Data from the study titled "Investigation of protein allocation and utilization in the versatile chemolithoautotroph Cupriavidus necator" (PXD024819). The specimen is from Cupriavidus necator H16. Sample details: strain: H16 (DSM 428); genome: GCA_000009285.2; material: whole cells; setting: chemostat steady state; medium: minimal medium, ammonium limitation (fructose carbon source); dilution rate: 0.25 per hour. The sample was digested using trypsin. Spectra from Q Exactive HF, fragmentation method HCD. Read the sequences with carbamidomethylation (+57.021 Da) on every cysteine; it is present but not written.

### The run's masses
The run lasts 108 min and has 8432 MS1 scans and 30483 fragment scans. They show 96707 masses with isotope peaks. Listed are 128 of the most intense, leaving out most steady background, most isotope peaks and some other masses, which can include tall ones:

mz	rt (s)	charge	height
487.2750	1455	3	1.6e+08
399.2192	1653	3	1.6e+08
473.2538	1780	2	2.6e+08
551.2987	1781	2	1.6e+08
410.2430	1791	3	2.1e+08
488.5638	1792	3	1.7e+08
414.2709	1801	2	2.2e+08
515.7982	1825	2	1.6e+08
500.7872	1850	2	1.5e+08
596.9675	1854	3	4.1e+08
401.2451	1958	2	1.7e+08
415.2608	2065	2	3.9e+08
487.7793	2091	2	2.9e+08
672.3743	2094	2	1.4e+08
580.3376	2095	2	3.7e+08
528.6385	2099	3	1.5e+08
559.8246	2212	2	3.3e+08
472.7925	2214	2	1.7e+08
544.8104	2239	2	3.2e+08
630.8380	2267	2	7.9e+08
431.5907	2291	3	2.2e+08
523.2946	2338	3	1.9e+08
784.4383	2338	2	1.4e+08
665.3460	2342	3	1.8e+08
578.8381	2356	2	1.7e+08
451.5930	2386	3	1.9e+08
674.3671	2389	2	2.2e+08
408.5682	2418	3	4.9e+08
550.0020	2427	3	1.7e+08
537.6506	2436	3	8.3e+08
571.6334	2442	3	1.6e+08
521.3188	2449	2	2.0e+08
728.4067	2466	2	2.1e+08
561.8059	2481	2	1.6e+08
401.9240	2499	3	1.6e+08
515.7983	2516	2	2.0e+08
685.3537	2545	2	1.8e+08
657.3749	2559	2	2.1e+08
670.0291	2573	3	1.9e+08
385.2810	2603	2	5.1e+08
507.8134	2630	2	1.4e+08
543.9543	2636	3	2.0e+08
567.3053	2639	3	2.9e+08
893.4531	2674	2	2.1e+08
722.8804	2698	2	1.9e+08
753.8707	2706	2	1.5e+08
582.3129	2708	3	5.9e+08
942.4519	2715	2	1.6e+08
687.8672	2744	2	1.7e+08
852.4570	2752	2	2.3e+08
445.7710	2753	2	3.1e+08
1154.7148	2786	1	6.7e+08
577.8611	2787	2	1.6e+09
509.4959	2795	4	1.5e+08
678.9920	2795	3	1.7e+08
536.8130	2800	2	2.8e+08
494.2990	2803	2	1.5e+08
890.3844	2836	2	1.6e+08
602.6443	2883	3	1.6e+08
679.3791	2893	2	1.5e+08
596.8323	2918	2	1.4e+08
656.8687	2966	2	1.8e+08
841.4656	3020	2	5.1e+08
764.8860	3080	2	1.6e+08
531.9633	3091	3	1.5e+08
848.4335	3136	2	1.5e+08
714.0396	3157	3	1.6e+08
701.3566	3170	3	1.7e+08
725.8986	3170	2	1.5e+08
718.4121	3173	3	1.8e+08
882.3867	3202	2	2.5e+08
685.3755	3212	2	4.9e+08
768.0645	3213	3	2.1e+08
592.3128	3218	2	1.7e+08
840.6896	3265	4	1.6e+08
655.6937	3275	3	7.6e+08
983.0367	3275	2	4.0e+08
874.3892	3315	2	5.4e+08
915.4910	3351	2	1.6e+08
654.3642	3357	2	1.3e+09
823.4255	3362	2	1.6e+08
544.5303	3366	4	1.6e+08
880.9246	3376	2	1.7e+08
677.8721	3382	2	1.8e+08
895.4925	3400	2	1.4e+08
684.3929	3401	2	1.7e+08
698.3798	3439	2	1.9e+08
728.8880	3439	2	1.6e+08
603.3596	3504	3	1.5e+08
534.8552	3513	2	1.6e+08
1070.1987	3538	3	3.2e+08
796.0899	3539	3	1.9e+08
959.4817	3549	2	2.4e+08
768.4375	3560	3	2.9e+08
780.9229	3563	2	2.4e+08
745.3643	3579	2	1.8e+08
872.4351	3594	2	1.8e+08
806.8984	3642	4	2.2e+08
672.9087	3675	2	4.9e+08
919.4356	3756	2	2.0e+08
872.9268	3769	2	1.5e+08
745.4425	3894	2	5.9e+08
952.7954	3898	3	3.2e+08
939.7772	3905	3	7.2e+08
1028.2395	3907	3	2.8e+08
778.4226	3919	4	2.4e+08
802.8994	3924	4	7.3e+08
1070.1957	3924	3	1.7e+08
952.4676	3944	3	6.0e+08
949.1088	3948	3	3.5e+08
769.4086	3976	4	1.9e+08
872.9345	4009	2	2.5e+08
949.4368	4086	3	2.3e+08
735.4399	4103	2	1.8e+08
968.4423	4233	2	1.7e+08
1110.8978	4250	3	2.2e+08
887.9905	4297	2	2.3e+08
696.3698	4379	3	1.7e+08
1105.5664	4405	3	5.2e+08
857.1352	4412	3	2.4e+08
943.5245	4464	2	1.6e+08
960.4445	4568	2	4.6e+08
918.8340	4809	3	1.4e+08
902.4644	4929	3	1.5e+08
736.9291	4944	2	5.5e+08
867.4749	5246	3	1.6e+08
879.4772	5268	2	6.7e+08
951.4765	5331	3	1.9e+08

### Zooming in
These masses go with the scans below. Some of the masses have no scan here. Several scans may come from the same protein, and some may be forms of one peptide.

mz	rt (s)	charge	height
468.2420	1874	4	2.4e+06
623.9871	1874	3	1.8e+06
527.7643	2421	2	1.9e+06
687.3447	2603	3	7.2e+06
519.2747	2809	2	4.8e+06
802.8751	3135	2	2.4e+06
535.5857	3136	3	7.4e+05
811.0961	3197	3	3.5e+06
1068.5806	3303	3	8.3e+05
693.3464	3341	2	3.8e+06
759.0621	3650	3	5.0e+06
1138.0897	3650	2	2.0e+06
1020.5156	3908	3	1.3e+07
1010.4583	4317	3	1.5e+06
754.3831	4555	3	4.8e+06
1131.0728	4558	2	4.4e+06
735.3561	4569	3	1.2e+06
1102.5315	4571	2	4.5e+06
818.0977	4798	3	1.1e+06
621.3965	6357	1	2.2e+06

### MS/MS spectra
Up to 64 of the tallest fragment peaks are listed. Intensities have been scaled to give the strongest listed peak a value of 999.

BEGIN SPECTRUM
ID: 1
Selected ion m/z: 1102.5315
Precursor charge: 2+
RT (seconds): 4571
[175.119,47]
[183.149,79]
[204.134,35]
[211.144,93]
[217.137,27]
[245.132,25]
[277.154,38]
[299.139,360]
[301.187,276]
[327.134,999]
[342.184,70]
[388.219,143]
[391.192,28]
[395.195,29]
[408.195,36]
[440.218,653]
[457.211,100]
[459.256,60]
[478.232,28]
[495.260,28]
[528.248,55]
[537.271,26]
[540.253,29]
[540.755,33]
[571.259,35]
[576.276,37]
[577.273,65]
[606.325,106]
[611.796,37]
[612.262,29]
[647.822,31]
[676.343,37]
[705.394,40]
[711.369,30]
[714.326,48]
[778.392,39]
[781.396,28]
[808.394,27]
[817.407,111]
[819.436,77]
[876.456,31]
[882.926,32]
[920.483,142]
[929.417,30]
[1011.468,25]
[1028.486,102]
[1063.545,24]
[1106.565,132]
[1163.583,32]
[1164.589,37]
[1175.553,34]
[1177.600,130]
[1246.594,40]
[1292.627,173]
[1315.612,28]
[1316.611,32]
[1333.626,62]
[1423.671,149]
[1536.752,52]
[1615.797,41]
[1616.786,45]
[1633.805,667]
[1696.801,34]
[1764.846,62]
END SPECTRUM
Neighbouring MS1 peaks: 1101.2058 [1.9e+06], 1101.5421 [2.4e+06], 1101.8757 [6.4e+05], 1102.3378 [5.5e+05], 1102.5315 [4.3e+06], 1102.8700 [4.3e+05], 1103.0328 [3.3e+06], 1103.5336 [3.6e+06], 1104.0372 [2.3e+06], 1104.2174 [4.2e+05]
Peptide call: YYLMPLMDAWTNVFASPGK (very high, 99%)
Protein: DUF1254 domain-containing protein (H16_B1582, Q0K0V5)
Assignments: 183.149 [internal-PL-CO] | 204.134 [y2] | 211.144 [internal-PL] | 217.137 [internal-LM-CO] | 245.132 [internal-LM] | 277.154 [internal-YL] | 299.139 [a2] | 301.187 [y3] | 327.134 [b2] | 342.184 [internal-LMP] | 388.219 [y4] | 408.195 [internal-YLM] | 440.218 [b3] | 457.211 [internal-PLMD] | 459.256 [y5] | 528.248 [internal-PLMDA] | 571.259 [b4] | 606.325 [y6] | 705.394 [y7] | 714.326 [internal-PLMDAW] | 781.396 [b6] | 808.394 [y15-H2O(2+)] | 817.407 [y15(2+)] | 819.436 [y8] | 882.926 [y16(2+)] | 920.483 [y9] | 1106.565 [y10] | 1177.600 [y11] | 1292.627 [y12] | 1423.671 [y13] | 1536.752 [y14] | 1615.797 [y15-H2O] | 1616.786 [y15-NH3] | 1633.805 [y15] | 1764.846 [y16]

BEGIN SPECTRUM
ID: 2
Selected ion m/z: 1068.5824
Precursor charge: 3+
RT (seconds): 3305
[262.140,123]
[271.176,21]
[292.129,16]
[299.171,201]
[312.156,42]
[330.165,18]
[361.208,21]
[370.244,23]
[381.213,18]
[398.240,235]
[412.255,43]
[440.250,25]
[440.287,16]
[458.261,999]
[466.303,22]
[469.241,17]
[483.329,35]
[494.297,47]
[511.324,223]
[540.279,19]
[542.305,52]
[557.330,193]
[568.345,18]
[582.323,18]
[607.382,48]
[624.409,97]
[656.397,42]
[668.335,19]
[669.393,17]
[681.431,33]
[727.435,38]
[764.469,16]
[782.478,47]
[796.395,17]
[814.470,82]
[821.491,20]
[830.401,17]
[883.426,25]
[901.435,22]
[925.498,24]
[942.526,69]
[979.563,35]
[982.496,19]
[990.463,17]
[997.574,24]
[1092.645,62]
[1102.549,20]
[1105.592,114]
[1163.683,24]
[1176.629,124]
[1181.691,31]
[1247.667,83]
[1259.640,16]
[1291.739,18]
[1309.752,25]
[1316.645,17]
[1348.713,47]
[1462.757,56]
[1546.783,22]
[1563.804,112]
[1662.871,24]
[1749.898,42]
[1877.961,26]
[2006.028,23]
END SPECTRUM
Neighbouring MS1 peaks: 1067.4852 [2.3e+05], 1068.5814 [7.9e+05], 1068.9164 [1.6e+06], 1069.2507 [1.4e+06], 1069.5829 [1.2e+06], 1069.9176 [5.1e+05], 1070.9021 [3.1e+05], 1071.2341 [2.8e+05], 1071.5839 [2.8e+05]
Peptide call: unidentified

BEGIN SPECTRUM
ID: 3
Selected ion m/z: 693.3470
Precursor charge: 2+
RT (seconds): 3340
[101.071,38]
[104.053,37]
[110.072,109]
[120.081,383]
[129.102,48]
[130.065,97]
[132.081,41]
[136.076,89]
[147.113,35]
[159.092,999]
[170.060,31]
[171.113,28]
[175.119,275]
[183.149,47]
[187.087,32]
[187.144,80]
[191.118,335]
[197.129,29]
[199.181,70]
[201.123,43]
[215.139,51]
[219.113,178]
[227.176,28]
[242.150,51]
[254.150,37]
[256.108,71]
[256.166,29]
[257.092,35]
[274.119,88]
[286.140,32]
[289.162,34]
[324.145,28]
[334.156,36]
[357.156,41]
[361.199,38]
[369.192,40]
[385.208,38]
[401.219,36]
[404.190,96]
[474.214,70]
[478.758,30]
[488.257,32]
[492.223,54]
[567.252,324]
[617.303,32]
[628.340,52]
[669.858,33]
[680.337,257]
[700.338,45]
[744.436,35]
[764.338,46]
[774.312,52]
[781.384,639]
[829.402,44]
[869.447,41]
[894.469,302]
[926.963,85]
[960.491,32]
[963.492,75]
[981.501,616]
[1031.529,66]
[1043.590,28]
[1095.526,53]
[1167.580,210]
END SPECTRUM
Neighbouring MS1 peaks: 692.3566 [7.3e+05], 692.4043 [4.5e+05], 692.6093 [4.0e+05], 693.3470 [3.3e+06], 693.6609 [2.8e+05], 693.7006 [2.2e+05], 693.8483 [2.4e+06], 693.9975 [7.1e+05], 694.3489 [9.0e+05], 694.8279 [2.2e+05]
Peptide call: AFWSLTLYNDR (very high, 99%)
Protein: DUF1254 domain-containing protein (H16_B1582, Q0K0V5)
Assignments: 120.081 [imm(F)] | 136.076 [imm(Y)] | 159.092 [imm(W)] | 175.119 [y1] | 187.144 [internal-LT-CO] | 191.118 [a2] | 197.129 [internal-LT-H2O] | 201.123 [internal-SL] | 215.139 [internal-LT] | 219.113 [b2] | 256.108 [internal-WS-H2O] | 274.119 [internal-WS] | 334.156 [internal-FW] | 404.190 [y3] | 474.214 [b4-H2O] | 492.223 [b4] | 567.252 [y4] | 680.337 [y5] | 781.384 [y6] | 894.469 [y7] | 963.492 [y8-H2O] | 981.501 [y8] | 1167.580 [y9]

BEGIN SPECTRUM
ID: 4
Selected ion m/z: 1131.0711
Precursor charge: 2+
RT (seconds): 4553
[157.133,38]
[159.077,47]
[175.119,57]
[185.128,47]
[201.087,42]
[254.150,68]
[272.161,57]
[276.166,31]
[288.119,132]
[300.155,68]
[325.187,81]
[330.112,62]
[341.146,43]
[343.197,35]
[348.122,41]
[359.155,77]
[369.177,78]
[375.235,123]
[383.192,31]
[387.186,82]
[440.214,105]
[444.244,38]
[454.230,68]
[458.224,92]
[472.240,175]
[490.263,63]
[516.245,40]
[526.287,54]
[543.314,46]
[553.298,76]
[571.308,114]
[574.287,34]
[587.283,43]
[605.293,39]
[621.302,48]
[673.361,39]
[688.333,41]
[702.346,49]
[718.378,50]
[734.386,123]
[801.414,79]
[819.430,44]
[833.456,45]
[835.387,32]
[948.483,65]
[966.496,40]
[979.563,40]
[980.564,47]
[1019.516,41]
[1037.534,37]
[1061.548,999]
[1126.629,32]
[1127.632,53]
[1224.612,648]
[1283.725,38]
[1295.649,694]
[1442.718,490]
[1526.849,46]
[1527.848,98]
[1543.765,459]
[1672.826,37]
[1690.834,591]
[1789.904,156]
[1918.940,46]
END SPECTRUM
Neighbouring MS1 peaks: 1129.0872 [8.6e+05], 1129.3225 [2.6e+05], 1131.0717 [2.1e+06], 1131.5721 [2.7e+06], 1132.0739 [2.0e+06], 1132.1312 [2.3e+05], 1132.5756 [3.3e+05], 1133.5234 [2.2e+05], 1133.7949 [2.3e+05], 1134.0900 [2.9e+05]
Peptide call: ALSAEVFTFAYPMVLMDVTR (very high, 99%)
Protein: DUF1254 domain-containing protein (H16_B1582, Q0K0V5)
Assignments: 157.133 [a2] | 159.077 [internal-SA] | 175.119 [y1] | 185.128 [b2] | 201.087 [internal-AE] | 254.150 [b3-H2O] | 272.161 [b3] | 276.166 [y2] | 288.119 [internal-SAE] | 300.155 [internal-AEV] | 325.187 [b4-H2O] | 343.197 [b4] | 375.235 [y3] | 387.186 [internal-SAEV] | 444.244 [a5] | 454.230 [b5-H2O] | 472.240 [b5] | 490.263 [y4] | 543.314 [a6] | 553.298 [b6-H2O] | 571.308 [b6] | 621.302 [y5] | 718.378 [b7] | 734.386 [y6] | 801.414 [b8-H2O] | 819.430 [b8] | 833.456 [y7] | 948.483 [b9-H2O] | 966.496 [b9] | 1019.516 [b10-H2O] | 1037.534 [b10] | 1061.548 [y9] | 1224.612 [y10] | 1295.649 [y11] | 1442.718 [y12] | 1543.765 [y13] | 1672.826 [y14-H2O] | 1690.834 [y14] | 1789.904 [y15] | 1918.940 [y16]

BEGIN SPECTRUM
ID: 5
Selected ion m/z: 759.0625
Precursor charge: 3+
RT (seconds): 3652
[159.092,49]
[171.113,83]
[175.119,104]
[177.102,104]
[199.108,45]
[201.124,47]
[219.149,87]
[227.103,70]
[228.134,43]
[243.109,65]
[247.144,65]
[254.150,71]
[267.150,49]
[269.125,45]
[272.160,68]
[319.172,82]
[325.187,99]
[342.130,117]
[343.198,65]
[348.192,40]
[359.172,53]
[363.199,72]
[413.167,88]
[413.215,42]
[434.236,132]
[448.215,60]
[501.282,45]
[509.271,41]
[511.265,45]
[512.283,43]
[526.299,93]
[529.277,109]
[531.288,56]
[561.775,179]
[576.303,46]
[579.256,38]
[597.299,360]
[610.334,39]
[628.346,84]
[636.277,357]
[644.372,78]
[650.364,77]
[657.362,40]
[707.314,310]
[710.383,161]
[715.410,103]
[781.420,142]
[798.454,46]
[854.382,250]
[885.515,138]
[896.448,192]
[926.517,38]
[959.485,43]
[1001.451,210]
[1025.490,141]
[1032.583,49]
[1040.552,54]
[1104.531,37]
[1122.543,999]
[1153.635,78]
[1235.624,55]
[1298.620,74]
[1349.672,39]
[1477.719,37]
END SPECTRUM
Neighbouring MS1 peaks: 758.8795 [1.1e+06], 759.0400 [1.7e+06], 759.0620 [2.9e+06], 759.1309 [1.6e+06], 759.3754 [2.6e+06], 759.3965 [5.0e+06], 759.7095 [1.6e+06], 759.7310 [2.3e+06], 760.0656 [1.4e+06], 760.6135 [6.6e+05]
Peptide call: AVTAWVGLGANLPEDAIYASTR (very high, 99%)
Protein: DUF1254 domain-containing protein (H16_B1582, Q0K0V5)
Assignments: 159.092 [imm(W)] | 171.113 [b2] | 175.119 [y1] | 199.108 [internal-PE-CO] | 201.124 [internal-VT] | 227.103 [internal-PE] | 228.134 [internal-NL] | 243.109 [internal-GAN] | 254.150 [b3-H2O] | 272.160 [b3] | 325.187 [b4-H2O] | 342.130 [internal-PED] | 343.198 [b4] | 348.192 [internal-AIY] | 359.172 [internal-TAW] | 363.199 [y3] | 413.167 [internal-PEDA] | 434.236 [y4] | 501.282 [a5] | 511.265 [b5-H2O] | 529.277 [b5] | 561.775 [y10(2+)] | 597.299 [y5] | 610.334 [b6-H2O] | 628.346 [b6] | 710.383 [y6] | 781.420 [y7] | 798.454 [b8] | 896.448 [y8] | 926.517 [b10] | 1025.490 [y9] | 1040.552 [b11] | 1104.531 [y10-H2O] | 1122.543 [y10] | 1153.635 [b12] | 1235.624 [y11] | 1349.672 [y12] | 1477.719 [y14]
Likely also present: VHGLSGVMQGEM[Oxidation]LEFPGNTFGLALNLER (4+), giving 531.288 [y4] | 644.372 [y5] | 650.364 [b7] | 715.410 [y6] | 885.515 [y8] | 1032.583 [y9]

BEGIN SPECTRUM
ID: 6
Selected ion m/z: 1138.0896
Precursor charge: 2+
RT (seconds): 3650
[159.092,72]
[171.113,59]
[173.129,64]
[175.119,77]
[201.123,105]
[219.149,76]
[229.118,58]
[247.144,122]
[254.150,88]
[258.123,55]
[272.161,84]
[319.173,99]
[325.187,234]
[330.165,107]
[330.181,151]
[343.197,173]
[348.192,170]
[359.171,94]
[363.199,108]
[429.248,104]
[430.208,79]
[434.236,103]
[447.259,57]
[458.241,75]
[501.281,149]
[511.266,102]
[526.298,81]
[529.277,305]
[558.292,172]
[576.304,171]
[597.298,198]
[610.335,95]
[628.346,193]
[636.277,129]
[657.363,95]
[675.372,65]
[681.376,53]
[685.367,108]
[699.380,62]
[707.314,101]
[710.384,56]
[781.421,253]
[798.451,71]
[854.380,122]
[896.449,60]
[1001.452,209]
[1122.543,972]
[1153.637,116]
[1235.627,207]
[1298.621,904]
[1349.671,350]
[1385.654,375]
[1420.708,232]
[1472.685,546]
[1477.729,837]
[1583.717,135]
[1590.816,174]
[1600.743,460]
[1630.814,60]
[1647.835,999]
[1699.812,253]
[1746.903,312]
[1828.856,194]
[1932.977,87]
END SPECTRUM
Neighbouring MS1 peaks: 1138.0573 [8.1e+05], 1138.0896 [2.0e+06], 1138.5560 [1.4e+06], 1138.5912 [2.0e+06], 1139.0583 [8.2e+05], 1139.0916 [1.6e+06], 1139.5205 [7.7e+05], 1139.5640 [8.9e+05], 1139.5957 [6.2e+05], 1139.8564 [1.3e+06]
Same neutral mass as scan 5, in a different charge state and at about the same time. Recurring here: that scan's y5, y6, y7, y8, y10, y11, y12 and y14.
Peptide call: AVTAWVGLGANLPEDAIYASTR (very high, 99%)
Protein: DUF1254 domain-containing protein (H16_B1582, Q0K0V5)
Assignments: 159.092 [imm(W)] | 171.113 [b2] | 173.129 [internal-VT-CO] | 175.119 [y1] | 201.123 [internal-VT] | 254.150 [b3-H2O] | 258.123 [internal-AW] | 272.161 [b3] | 325.187 [b4-H2O] | 343.197 [b4] | 348.192 [internal-AIY] | 359.171 [internal-TAW] | 363.199 [y3] | 434.236 [y4] | 458.241 [internal-VTAW] | 501.281 [a5] | 511.266 [b5-H2O] | 529.277 [b5] | 597.298 [y5] | 610.335 [b6-H2O] | 628.346 [b6] | 685.367 [b7] | 710.384 [y6] | 781.421 [y7] | 798.451 [b8] | 896.449 [y8] | 1122.543 [y10] | 1153.637 [b12] | 1235.627 [y11] | 1349.671 [y12] | 1420.708 [y13] | 1477.729 [y14] | 1590.816 [y15] | 1630.814 [y16-NH3] | 1647.835 [y16] | 1746.903 [y17] | 1932.977 [y18]

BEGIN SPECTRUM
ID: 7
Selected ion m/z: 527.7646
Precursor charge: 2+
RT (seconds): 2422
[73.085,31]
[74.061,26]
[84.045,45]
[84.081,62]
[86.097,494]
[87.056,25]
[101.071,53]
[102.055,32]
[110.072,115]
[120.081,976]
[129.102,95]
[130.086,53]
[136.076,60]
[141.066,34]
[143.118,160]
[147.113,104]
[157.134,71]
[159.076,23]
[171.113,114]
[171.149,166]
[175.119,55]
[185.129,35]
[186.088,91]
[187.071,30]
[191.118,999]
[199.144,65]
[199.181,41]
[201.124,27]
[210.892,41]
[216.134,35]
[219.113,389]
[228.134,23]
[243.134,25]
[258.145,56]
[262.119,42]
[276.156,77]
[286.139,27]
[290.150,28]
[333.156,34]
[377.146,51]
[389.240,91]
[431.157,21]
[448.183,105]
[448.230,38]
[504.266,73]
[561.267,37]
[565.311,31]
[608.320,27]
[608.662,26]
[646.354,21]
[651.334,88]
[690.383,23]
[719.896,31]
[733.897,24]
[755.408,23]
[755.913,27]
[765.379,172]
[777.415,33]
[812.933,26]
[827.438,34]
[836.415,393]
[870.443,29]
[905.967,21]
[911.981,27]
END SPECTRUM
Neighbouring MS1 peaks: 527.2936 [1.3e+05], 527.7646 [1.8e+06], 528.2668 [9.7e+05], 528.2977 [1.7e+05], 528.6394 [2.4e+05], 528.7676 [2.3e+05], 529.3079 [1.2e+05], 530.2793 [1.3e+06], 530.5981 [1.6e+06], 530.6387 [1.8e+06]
Peptide call: AFANFDIEK (very high, 99%)
Protein: DNA-3-methyladenine glycosylase I (tag, Q0K5V4)
Assignments: 84.045 [imm(E-H2O)] | 84.081 [imm(K-NH3)] | 86.097 [imm(L/I)] | 87.056 [imm(N)] | 102.055 [imm(E)] | 120.081 [imm(F)] | 129.102 [y1-H2O] | 130.086 [y1-NH3] | 147.113 [y1] | 186.088 [internal-AN] | 191.118 [a2] | 219.113 [b2] | 243.134 [internal-IE] | 258.145 [y2-H2O] | 262.119 [internal-NF] | 276.156 [y2] | 290.150 [b3] | 333.156 [internal-FAN] | 377.146 [internal-NFD] | 389.240 [y3] | 448.183 [internal-ANFD] | 504.266 [y4] | 651.334 [y5] | 765.379 [y6] | 836.415 [y7]

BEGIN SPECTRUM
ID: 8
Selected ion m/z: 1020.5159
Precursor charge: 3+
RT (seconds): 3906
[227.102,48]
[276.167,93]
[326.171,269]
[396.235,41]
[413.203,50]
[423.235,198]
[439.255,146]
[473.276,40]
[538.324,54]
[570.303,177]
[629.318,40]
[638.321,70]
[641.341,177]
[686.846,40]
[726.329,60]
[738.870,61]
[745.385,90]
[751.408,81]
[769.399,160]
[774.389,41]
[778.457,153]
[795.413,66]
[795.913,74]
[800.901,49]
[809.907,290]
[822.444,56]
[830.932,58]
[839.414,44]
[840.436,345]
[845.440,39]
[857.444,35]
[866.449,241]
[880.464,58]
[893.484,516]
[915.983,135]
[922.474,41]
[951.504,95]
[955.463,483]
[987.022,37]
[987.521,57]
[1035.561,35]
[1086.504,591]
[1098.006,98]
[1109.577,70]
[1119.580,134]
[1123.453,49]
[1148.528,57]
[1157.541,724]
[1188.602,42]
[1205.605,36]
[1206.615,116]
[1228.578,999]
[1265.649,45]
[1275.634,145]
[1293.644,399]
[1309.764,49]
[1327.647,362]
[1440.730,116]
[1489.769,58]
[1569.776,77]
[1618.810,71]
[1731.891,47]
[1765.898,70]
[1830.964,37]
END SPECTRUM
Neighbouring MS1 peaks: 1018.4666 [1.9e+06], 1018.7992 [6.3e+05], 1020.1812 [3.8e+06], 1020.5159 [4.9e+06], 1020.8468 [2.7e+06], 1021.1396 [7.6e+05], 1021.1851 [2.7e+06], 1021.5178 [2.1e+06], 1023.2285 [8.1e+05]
Peptide call: AAPRPTAIDPESSPVELVAAMDAQAFFTR at M+1 (very high, 99%)
Protein: DUF1254 domain-containing protein (H16_B1582, Q0K0V5)
Assignments: 227.102 [internal-PE] | 276.167 [y2] | 326.171 [internal-IDP] | 396.235 [b4] | 413.203 [internal-SPVE] | 423.235 [y3] | 439.255 [internal-PVEL] | 538.324 [internal-PVELV] | 570.303 [y4] | 638.321 [b13-H2O(2+)] | 641.341 [y5] | 686.846 [b14-H2O(2+)] | 745.385 [b15(2+)] | 769.399 [y6] | 778.457 [b8] | 800.901 [b16-H2O(2+)] | 809.907 [b16(2+)] | 840.436 [y7] | 857.444 [b17-H2O(2+)] | 866.449 [b17(2+)] | 893.484 [b9] | 915.983 [b18(2+)] | 951.504 [b19(2+)] | 955.463 [y8] | 987.022 [b20(2+)] | 987.521 [b20(2+) iso1] | 1086.504 [y9] | 1119.580 [b11] | 1157.541 [y10] | 1188.602 [b12-H2O] | 1206.615 [b12] | 1228.578 [y11] | 1265.649 [a13] | 1275.634 [b13-H2O] | 1293.644 [b13] | 1327.647 [y12] | 1440.730 [y13] | 1489.769 [b15] | 1569.776 [y14] | 1618.810 [b16] | 1731.891 [b17] | 1765.898 [y16] | 1830.964 [b18]

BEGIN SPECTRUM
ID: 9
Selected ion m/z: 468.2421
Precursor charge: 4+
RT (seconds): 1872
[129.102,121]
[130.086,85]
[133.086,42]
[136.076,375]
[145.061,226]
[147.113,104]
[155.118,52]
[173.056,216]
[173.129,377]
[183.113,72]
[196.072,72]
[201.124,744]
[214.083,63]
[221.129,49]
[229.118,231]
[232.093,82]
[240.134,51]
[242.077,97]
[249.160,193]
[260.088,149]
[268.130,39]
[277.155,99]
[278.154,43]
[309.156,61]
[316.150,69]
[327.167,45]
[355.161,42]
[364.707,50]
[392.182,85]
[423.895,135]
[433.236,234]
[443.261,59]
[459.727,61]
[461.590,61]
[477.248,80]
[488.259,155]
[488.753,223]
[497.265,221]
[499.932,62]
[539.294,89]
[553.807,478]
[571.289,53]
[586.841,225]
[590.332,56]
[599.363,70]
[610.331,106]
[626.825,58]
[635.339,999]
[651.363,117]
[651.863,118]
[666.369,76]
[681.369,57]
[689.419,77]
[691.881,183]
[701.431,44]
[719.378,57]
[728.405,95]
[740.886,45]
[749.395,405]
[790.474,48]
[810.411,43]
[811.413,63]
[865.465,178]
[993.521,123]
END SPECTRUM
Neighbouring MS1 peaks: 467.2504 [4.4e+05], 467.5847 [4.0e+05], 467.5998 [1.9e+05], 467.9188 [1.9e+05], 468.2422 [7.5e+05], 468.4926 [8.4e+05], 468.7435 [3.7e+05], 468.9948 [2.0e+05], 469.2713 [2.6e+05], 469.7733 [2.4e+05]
Peptide call: DGSLDIYIQHERPAGAK (very high, 99%)
Protein: DUF1254 domain-containing protein (H16_B1582, Q0K0V5)
Assignments: 129.102 [y1-H2O] | 130.086 [y1-NH3] | 136.076 [imm(Y)] | 145.061 [a2] | 147.113 [y1] | 173.056 [b2] | 201.124 [y2-NH3] | 229.118 [internal-LD] | 232.093 [a3] | 242.077 [b3-H2O] | 249.160 [internal-IY-CO] | 260.088 [b3] | 277.155 [internal-IY] | 316.150 [internal-SLD] | 355.161 [b4-H2O] | 364.707 [y7(2+)] | 392.182 [internal-DIY] | 423.895 [y11(3+)] | 433.236 [y8(2+)] | 443.261 [y5] | 461.590 [y12(3+)] | 488.259 [y9-H2O(2+)] | 488.753 [y9-NH3(2+)] | 497.265 [y9(2+)] | 499.932 [y13(3+)] | 553.807 [y10(2+)] | 599.363 [y6] | 626.825 [y11-NH3(2+)] | 635.339 [y11(2+)] | 691.881 [y12(2+)] | 728.405 [y7] | 740.886 [y13-NH3(2+)] | 749.395 [y13(2+)] | 865.465 [y8] | 993.521 [y9]

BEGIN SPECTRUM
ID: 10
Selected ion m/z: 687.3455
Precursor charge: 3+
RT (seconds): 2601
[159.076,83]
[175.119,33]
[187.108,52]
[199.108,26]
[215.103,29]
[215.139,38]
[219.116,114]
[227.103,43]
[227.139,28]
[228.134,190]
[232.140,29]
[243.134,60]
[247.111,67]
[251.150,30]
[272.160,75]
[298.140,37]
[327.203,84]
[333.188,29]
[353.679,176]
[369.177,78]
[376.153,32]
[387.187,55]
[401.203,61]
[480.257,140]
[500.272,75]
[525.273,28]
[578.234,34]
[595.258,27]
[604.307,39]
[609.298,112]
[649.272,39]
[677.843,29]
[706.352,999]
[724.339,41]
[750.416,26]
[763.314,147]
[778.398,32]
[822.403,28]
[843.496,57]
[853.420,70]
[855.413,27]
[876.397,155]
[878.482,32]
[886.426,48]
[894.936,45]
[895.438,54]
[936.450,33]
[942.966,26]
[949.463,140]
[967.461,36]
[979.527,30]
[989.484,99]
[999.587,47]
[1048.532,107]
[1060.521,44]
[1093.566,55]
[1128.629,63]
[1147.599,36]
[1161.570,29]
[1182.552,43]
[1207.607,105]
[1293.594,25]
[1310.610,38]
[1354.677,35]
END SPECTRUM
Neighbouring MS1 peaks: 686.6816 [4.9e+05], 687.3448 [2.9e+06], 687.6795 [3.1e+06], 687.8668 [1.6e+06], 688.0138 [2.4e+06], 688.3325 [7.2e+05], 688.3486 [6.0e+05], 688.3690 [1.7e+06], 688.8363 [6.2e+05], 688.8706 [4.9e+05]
Peptide call: SAIEVLHQTNNFPEFTGR (very high, 99%)
Protein: Glutamate synthase [NADPH] small chain (gltD, Q0K673)
Assignments: 159.076 [b2] | 175.119 [y1] | 199.108 [internal-PE-CO] | 215.139 [internal-IE-CO] | 227.103 [internal-PE] | 232.140 [y2] | 243.134 [internal-IE] | 251.150 [internal-LH] | 272.160 [b3] | 333.188 [y3] | 353.679 [y6(2+)] | 401.203 [b4] | 480.257 [y4] | 500.272 [b5] | 604.307 [b11(2+)] | 609.298 [y5] | 677.843 [b12(2+)] | 706.352 [y6] | 724.339 [y12(2+)] | 750.416 [b7] | 853.420 [y7] | 855.413 [b15-H2O(2+)] | 886.426 [y15-NH3(2+)] | 894.936 [y15(2+)] | 895.438 [y15(2+) iso1] | 942.966 [y16-NH3(2+)] | 967.461 [y8] | 979.527 [b9] | 1093.566 [b10] | 1182.552 [y10] | 1207.607 [b11] | 1293.594 [y11-NH3] | 1310.610 [y11] | 1354.677 [b12]
Likely also present: INVVDGFTVDAPK (2+), giving 228.134 [b2] | 327.203 [b3] | 949.463 [y9] | 1048.532 [y10] | 1147.599 [y11]

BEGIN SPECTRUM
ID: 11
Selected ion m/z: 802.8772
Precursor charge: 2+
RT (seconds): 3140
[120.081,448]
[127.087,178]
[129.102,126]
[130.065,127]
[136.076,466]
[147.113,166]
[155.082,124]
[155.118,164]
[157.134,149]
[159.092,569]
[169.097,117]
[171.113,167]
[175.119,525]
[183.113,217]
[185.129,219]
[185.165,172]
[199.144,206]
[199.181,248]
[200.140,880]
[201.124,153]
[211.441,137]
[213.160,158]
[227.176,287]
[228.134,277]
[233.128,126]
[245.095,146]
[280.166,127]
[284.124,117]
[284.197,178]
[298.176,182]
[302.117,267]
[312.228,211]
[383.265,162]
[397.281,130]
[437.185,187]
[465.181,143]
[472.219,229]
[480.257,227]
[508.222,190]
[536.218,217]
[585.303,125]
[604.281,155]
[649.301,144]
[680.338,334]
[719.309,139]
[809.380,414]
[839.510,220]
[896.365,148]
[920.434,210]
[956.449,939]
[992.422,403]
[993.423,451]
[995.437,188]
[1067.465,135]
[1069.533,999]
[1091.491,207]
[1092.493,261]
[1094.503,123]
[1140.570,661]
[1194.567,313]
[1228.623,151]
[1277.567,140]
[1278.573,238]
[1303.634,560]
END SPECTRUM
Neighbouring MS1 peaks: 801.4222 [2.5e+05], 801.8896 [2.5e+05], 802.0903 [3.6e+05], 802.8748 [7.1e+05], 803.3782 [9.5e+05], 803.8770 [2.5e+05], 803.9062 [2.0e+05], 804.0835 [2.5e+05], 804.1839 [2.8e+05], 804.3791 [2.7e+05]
Peptide call: GPM[Oxidation]YALFEAEFGTR (very high, 99%)
Protein: GntR family transcriptional regulator (H16_A2633, Q0K8F6)
Assignments: 120.081 [imm(F)] | 127.087 [a2] | 136.076 [imm(Y)] | 155.082 [b2] | 175.119 [y1] | 302.117 [b3] | 437.185 [a4] | 465.181 [b4] | 472.219 [b5-CH4SO] | 480.257 [y4] | 508.222 [a5] | 536.218 [b5] | 585.303 [b6-CH4SO] | 649.301 [b6] | 680.338 [y6] | 809.380 [y7] | 956.449 [y8] | 1069.533 [y9] | 1140.570 [y10] | 1303.634 [y11]

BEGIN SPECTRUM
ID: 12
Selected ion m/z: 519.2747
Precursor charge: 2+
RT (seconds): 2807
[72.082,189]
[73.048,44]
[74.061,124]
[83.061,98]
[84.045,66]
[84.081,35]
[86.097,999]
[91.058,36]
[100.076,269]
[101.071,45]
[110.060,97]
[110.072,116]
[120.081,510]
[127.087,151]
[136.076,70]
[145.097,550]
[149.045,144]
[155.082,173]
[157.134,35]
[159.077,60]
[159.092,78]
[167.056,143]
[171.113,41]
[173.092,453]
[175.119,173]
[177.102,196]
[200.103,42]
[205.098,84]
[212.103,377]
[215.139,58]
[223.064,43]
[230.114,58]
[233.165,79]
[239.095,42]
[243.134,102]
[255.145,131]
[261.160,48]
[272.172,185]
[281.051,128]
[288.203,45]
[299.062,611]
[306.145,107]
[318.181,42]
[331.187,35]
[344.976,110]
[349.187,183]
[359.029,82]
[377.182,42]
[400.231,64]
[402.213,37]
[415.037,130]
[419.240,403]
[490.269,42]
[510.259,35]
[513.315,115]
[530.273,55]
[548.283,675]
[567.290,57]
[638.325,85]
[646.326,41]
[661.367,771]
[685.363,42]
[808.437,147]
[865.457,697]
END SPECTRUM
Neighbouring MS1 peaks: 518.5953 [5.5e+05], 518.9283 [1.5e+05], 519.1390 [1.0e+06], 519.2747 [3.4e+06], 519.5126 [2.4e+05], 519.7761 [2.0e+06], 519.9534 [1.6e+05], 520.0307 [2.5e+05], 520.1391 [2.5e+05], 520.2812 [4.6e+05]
Peptide call: ATGFLEFPR (very high, 99%)
Protein: Glutamate synthase [NADPH] small chain (gltD, Q0K673)
Assignments: 74.061 [imm(T)] | 84.045 [imm(E-H2O)] | 86.097 [imm(L/I)] | 120.081 [imm(F)] | 145.097 [a2] | 155.082 [b2-H2O] | 159.077 [internal-TG] | 173.092 [b2] | 175.119 [y1] | 177.102 [internal-GF-CO] | 205.098 [internal-GF] | 212.103 [b3-H2O] | 215.139 [internal-LE-CO] | 230.114 [b3] | 233.165 [internal-FL-CO] | 243.134 [internal-LE] | 255.145 [y2-NH3] | 261.160 [internal-FL] | 272.172 [y2] | 306.145 [internal-TGF] | 318.181 [internal-GFL] | 331.187 [y5(2+)] | 349.187 [a4] | 377.182 [b4] | 402.213 [y3-NH3] | 419.240 [y3] | 490.269 [b5] | 530.273 [y4-H2O] | 548.283 [y4] | 661.367 [y5] | 808.437 [y6] | 865.457 [y7]

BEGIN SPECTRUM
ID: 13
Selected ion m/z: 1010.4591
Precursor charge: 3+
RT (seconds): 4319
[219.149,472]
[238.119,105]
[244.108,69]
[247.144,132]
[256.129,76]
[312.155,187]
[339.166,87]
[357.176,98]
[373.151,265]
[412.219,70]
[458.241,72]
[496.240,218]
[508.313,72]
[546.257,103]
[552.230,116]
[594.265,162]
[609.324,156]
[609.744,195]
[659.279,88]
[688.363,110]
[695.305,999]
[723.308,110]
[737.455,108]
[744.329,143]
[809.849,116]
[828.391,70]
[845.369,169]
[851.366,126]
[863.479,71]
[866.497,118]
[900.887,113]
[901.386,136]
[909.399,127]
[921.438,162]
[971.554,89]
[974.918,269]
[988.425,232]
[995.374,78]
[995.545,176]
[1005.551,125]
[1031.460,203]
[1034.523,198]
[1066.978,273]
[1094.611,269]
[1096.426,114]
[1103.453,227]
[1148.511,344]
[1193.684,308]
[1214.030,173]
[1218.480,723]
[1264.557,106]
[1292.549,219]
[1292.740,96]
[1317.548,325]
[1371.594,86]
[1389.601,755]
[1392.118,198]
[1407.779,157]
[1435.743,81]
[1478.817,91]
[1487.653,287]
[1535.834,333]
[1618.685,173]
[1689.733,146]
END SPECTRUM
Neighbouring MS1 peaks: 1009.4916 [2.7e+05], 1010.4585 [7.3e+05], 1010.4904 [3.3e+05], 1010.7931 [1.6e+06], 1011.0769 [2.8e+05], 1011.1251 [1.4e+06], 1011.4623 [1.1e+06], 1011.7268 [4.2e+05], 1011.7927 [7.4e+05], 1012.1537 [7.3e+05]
Peptide call: FVGPTTMYALMQAMGLVN[Deamidated]DHQEGCTTR (very high, 99%)
Protein: DNA-3-methyladenine glycosylase I (tag, Q0K5V4)
Assignments: 219.149 [a2] | 238.119 [internal-GPT-H2O] | 247.144 [b2] | 256.129 [internal-GPT] | 357.176 [internal-GPTT] | 552.230 [y9(2+)] | 594.265 [y5] | 609.744 [y10(2+)] | 659.279 [y11(2+)] | 723.308 [y6] | 744.329 [y13(2+)] | 809.849 [y14(2+)] | 845.369 [y15(2+)] | 851.366 [y7] | 900.887 [y16-NH3(2+)] | 901.386 [y16-NH3(2+) iso1] | 909.399 [y16(2+)] | 974.918 [y17(2+)] | 988.425 [y8] | 1031.460 [y18(2+)] | 1066.978 [y19(2+)] | 1103.453 [y9] | 1148.511 [y20(2+)] | 1214.030 [y21(2+)] | 1218.480 [y10] | 1264.557 [y22(2+)] | 1317.548 [y11] | 1392.118 [y25(2+)] | 1487.653 [y13] | 1618.685 [y14] | 1689.733 [y15]

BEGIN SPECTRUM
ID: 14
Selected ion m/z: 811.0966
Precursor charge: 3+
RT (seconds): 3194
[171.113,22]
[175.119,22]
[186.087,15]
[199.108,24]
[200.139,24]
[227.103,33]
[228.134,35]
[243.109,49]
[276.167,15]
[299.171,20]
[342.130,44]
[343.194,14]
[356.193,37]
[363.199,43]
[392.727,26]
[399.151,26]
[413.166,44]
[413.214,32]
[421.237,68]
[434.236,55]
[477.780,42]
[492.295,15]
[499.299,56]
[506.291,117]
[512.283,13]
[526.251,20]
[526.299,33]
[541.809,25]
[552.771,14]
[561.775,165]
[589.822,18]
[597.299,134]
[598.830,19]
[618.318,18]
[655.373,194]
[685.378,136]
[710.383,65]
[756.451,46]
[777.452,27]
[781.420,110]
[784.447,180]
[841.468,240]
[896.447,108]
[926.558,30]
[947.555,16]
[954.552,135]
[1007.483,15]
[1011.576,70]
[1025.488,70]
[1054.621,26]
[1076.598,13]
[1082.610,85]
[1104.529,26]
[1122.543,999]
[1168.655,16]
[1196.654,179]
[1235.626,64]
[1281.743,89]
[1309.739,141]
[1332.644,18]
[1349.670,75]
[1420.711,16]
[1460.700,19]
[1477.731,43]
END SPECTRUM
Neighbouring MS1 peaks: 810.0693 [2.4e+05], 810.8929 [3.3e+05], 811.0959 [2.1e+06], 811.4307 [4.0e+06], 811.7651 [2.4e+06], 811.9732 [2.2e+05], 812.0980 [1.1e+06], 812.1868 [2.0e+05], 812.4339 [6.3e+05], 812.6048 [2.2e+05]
Compared with scan 5, this peptide measures about 156.10 Da heavier. Recurring here: that scan's y7, y8, y9, y10, y10(2+), y11, y12 and y14. Moved by the same mass: scan 5's b4 to 499.299 (b5 here), b5 to 685.378 (b6 here), b6 to 784.447 (b7 here), b8 to 954.552 (b9 here), b10 to 1082.610 (b11 here).
Peptide call: RAVTAWVGLGANLPEDAIYASTR (very high, 99%)
Protein: DUF1254 domain-containing protein (H16_B1582, Q0K0V5)
Assignments: 171.113 [internal-AV] | 175.119 [y1] | 186.087 [internal-AN] | 199.108 [internal-PE-CO] | 200.139 [internal-NL-CO] | 227.103 [internal-PE] | 228.134 [internal-NL] | 243.109 [internal-GAN] | 276.167 [y2] | 299.171 [internal-ANL] | 342.130 [internal-PED] | 343.194 [b6(2+)] | 356.193 [internal-LGAN] | 363.199 [y3] | 392.727 [b7(2+)] | 413.166 [internal-PEDA] | 421.237 [b8(2+)] | 434.236 [y4] | 477.780 [b9(2+)] | 499.299 [b5] | 506.291 [b10(2+)] | 526.251 [internal-PEDAI] | 541.809 [b11(2+)] | 552.771 [y10-H2O(2+)] | 561.775 [y10(2+)] | 589.822 [b12-H2O(2+)] | 597.299 [y5] | 598.830 [b12(2+)] | 618.318 [y11(2+)] | 655.373 [b13(2+)] | 685.378 [b6] | 710.383 [y6] | 756.451 [a7] | 781.420 [y7] | 784.447 [b7] | 841.468 [b8] | 896.447 [y8] | 926.558 [a9] | 954.552 [b9] | 1007.483 [y9-H2O] | 1011.576 [b10] | 1025.488 [y9] | 1054.621 [a11] | 1082.610 [b11] | 1104.529 [y10-H2O] | 1122.543 [y10] | 1168.655 [a12] | 1196.654 [b12] | 1235.626 [y11] | 1281.743 [a13] | 1309.739 [b13] | 1332.644 [y12-NH3] | 1349.670 [y12] | 1420.711 [y13] | 1460.700 [y14-NH3] | 1477.731 [y14]

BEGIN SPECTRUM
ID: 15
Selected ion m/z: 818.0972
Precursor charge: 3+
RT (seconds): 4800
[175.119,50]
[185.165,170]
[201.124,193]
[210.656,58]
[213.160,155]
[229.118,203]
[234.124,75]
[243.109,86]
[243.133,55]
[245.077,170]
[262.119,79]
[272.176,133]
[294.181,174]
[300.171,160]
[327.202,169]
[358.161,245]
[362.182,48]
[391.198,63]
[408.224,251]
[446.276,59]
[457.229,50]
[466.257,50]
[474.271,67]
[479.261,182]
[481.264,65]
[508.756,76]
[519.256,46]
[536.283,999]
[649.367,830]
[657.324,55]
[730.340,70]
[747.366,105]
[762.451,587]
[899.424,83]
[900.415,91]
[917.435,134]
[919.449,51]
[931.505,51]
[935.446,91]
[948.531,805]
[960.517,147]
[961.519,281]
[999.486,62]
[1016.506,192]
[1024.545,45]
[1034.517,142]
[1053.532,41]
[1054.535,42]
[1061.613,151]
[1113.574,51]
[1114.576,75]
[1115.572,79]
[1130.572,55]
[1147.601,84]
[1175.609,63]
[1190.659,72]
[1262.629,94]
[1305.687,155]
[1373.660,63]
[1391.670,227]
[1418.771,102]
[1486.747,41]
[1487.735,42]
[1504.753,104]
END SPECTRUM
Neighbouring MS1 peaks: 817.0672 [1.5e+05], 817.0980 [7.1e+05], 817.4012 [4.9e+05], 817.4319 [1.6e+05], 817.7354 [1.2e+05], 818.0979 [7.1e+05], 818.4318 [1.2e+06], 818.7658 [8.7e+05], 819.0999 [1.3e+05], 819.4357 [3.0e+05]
Peptide call: VLNFSGESTVLDEIWLLGANFK (very high, 99%)
Protein: GntR family transcriptional regulator (H16_A2633, Q0K8F6)
Assignments: 185.165 [a2] | 201.124 [internal-TV] | 213.160 [b2] | 229.118 [internal-LD] | 234.124 [internal-NF-CO] | 243.109 [internal-GAN] | 243.133 [internal-EI] | 245.077 [internal-DE] | 262.119 [internal-NF] | 272.176 [internal-IW-CO] | 294.181 [y2] | 300.171 [internal-IW] | 327.202 [b3] | 358.161 [internal-LDE] | 391.198 [y3-NH3] | 408.224 [y3] | 446.276 [a4] | 457.229 [internal-VLDE] | 466.257 [y8-NH3(2+)] | 474.271 [b4] | 479.261 [y4] | 519.256 [y5-NH3] | 536.283 [y5] | 649.367 [y6] | 730.340 [b7-NH3] | 747.366 [b7] | 762.451 [y7] | 917.435 [b9-H2O] | 931.505 [y8-NH3] | 935.446 [b9] | 948.531 [y8] | 1016.506 [b10-H2O] | 1034.517 [b10] | 1054.535 [y19-H2O(2+)] | 1061.613 [y9] | 1130.572 [b11-NH3] | 1147.601 [b11] | 1190.659 [y10] | 1262.629 [b12] | 1305.687 [y11] | 1373.660 [b13-H2O] | 1391.670 [b13] | 1418.771 [y12] | 1486.747 [b14-H2O] | 1487.735 [b14-NH3] | 1504.753 [b14]

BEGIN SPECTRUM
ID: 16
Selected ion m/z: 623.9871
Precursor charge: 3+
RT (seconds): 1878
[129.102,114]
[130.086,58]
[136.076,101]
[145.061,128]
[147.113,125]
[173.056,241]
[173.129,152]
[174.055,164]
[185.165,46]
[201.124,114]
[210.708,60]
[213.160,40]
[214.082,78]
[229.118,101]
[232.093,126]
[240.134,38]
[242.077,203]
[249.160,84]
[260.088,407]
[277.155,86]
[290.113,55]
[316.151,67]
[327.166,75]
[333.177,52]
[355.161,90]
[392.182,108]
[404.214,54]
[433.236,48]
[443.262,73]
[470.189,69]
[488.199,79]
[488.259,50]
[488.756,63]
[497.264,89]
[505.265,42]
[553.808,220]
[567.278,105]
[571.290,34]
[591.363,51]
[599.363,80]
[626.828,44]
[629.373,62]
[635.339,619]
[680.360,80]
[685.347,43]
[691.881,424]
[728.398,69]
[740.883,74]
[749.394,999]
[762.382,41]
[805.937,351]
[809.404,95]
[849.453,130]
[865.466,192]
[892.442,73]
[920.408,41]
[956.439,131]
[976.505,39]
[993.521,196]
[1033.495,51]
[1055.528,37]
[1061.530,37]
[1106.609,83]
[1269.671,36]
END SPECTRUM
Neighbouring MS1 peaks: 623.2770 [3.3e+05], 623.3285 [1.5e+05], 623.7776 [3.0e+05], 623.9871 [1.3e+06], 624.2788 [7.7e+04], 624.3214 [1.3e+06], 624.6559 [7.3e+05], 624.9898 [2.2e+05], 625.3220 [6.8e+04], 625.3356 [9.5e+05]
The same neutral mass as scan 9, at another charge and at about the same time. The peaks in common include scan 9's y8, y8(2+), y9, y9(2+), y10(2+), y11(2+), y12(2+) and y13(2+).
Peptide call: DGSLDIYIQHERPAGAK (very high, 99%)
Protein: DUF1254 domain-containing protein (H16_B1582, Q0K0V5)
Assignments: 129.102 [y1-H2O] | 130.086 [y1-NH3] | 136.076 [imm(Y)] | 145.061 [a2] | 147.113 [y1] | 173.056 [b2] | 201.124 [y2-NH3] | 229.118 [internal-LD] | 232.093 [a3] | 242.077 [b3-H2O] | 249.160 [internal-IY-CO] | 260.088 [b3] | 277.155 [internal-IY] | 316.151 [internal-SLD] | 355.161 [b4-H2O] | 392.182 [internal-DIY] | 433.236 [y8(2+)] | 443.262 [y5] | 470.189 [b5-H2O] | 488.199 [b5] | 488.259 [y9-H2O(2+)] | 488.756 [y9-NH3(2+)] | 497.264 [y9(2+)] | 505.265 [internal-LDIY] | 553.808 [y10(2+)] | 599.363 [y6] | 626.828 [y11-NH3(2+)] | 635.339 [y11(2+)] | 691.881 [y12(2+)] | 740.883 [y13-NH3(2+)] | 749.394 [y13(2+)] | 805.937 [y14(2+)] | 849.453 [y15(2+)] | 865.466 [y8] | 976.505 [y9-NH3] | 993.521 [y9] | 1106.609 [y10] | 1269.671 [y11]

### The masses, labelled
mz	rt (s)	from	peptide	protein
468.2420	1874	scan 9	DGSLDIYIQHERPAGAK	DUF1254 domain-containing protein (Q0K0V5)
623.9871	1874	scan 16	DGSLDIYIQHERPAGAK	DUF1254 domain-containing protein (Q0K0V5)
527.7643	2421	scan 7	AFANFDIEK	tag
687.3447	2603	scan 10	SAIEVLHQTNNFPEFTGR	gltD
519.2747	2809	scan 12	ATGFLEFPR	gltD
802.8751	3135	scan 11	GPM[Oxidation]YALFEAEFGTR	GntR family transcriptional regulator (Q0K8F6)
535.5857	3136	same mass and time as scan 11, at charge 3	GPM[Oxidation]YALFEAEFGTR	GntR family transcriptional regulator (Q0K8F6)
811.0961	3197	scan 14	RAVTAWVGLGANLPEDAIYASTR	DUF1254 domain-containing protein (Q0K0V5)
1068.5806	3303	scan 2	unknown	-
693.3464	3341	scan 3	AFWSLTLYNDR	DUF1254 domain-containing protein (Q0K0V5)
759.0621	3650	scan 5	AVTAWVGLGANLPEDAIYASTR	DUF1254 domain-containing protein (Q0K0V5)
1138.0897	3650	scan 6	AVTAWVGLGANLPEDAIYASTR	DUF1254 domain-containing protein (Q0K0V5)
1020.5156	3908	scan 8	AAPRPTAIDPESSPVELVAAMDAQAFFTR at M+1	DUF1254 domain-containing protein (Q0K0V5)
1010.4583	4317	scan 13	FVGPTTMYALMQAMGLVN[Deamidated]DHQEGCTTR	tag
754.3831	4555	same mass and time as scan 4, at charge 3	ALSAEVFTFAYPMVLMDVTR	DUF1254 domain-containing protein (Q0K0V5)
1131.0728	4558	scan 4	ALSAEVFTFAYPMVLMDVTR	DUF1254 domain-containing protein (Q0K0V5)
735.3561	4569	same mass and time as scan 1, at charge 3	YYLMPLMDAWTNVFASPGK	DUF1254 domain-containing protein (Q0K0V5)
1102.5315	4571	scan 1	YYLMPLMDAWTNVFASPGK	DUF1254 domain-containing protein (Q0K0V5)
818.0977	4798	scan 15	VLNFSGESTVLDEIWLLGANFK	GntR family transcriptional regulator (Q0K8F6)
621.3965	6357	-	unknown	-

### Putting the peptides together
- Scans 1, 3, 4, 5, 6, 8, 9, 14 and 16: 7 peptides of DUF1254 domain-containing protein (H16_B1582, Q0K0V5). These scans cover residues 45-64, 122-140, 217-245, 332-354, 382-392 and 416-432 of its 471 residues.
- Scans 7 and 13: 2 peptides of DNA-3-methyladenine glycosylase I (tag, Q0K5V4). These scans cover residues 66-74 and 165-191 of its 205 residues.
- Scans 10 and 12: 2 peptides of Glutamate synthase [NADPH] small chain (gltD, Q0K673). These scans cover residues 4-12 and 78-95 of its 487 residues.
- Scans 11 and 15: 2 peptides of GntR family transcriptional regulator (H16_A2633, Q0K8F6). These scans cover residues 184-205 and 217-230 of its 293 residues.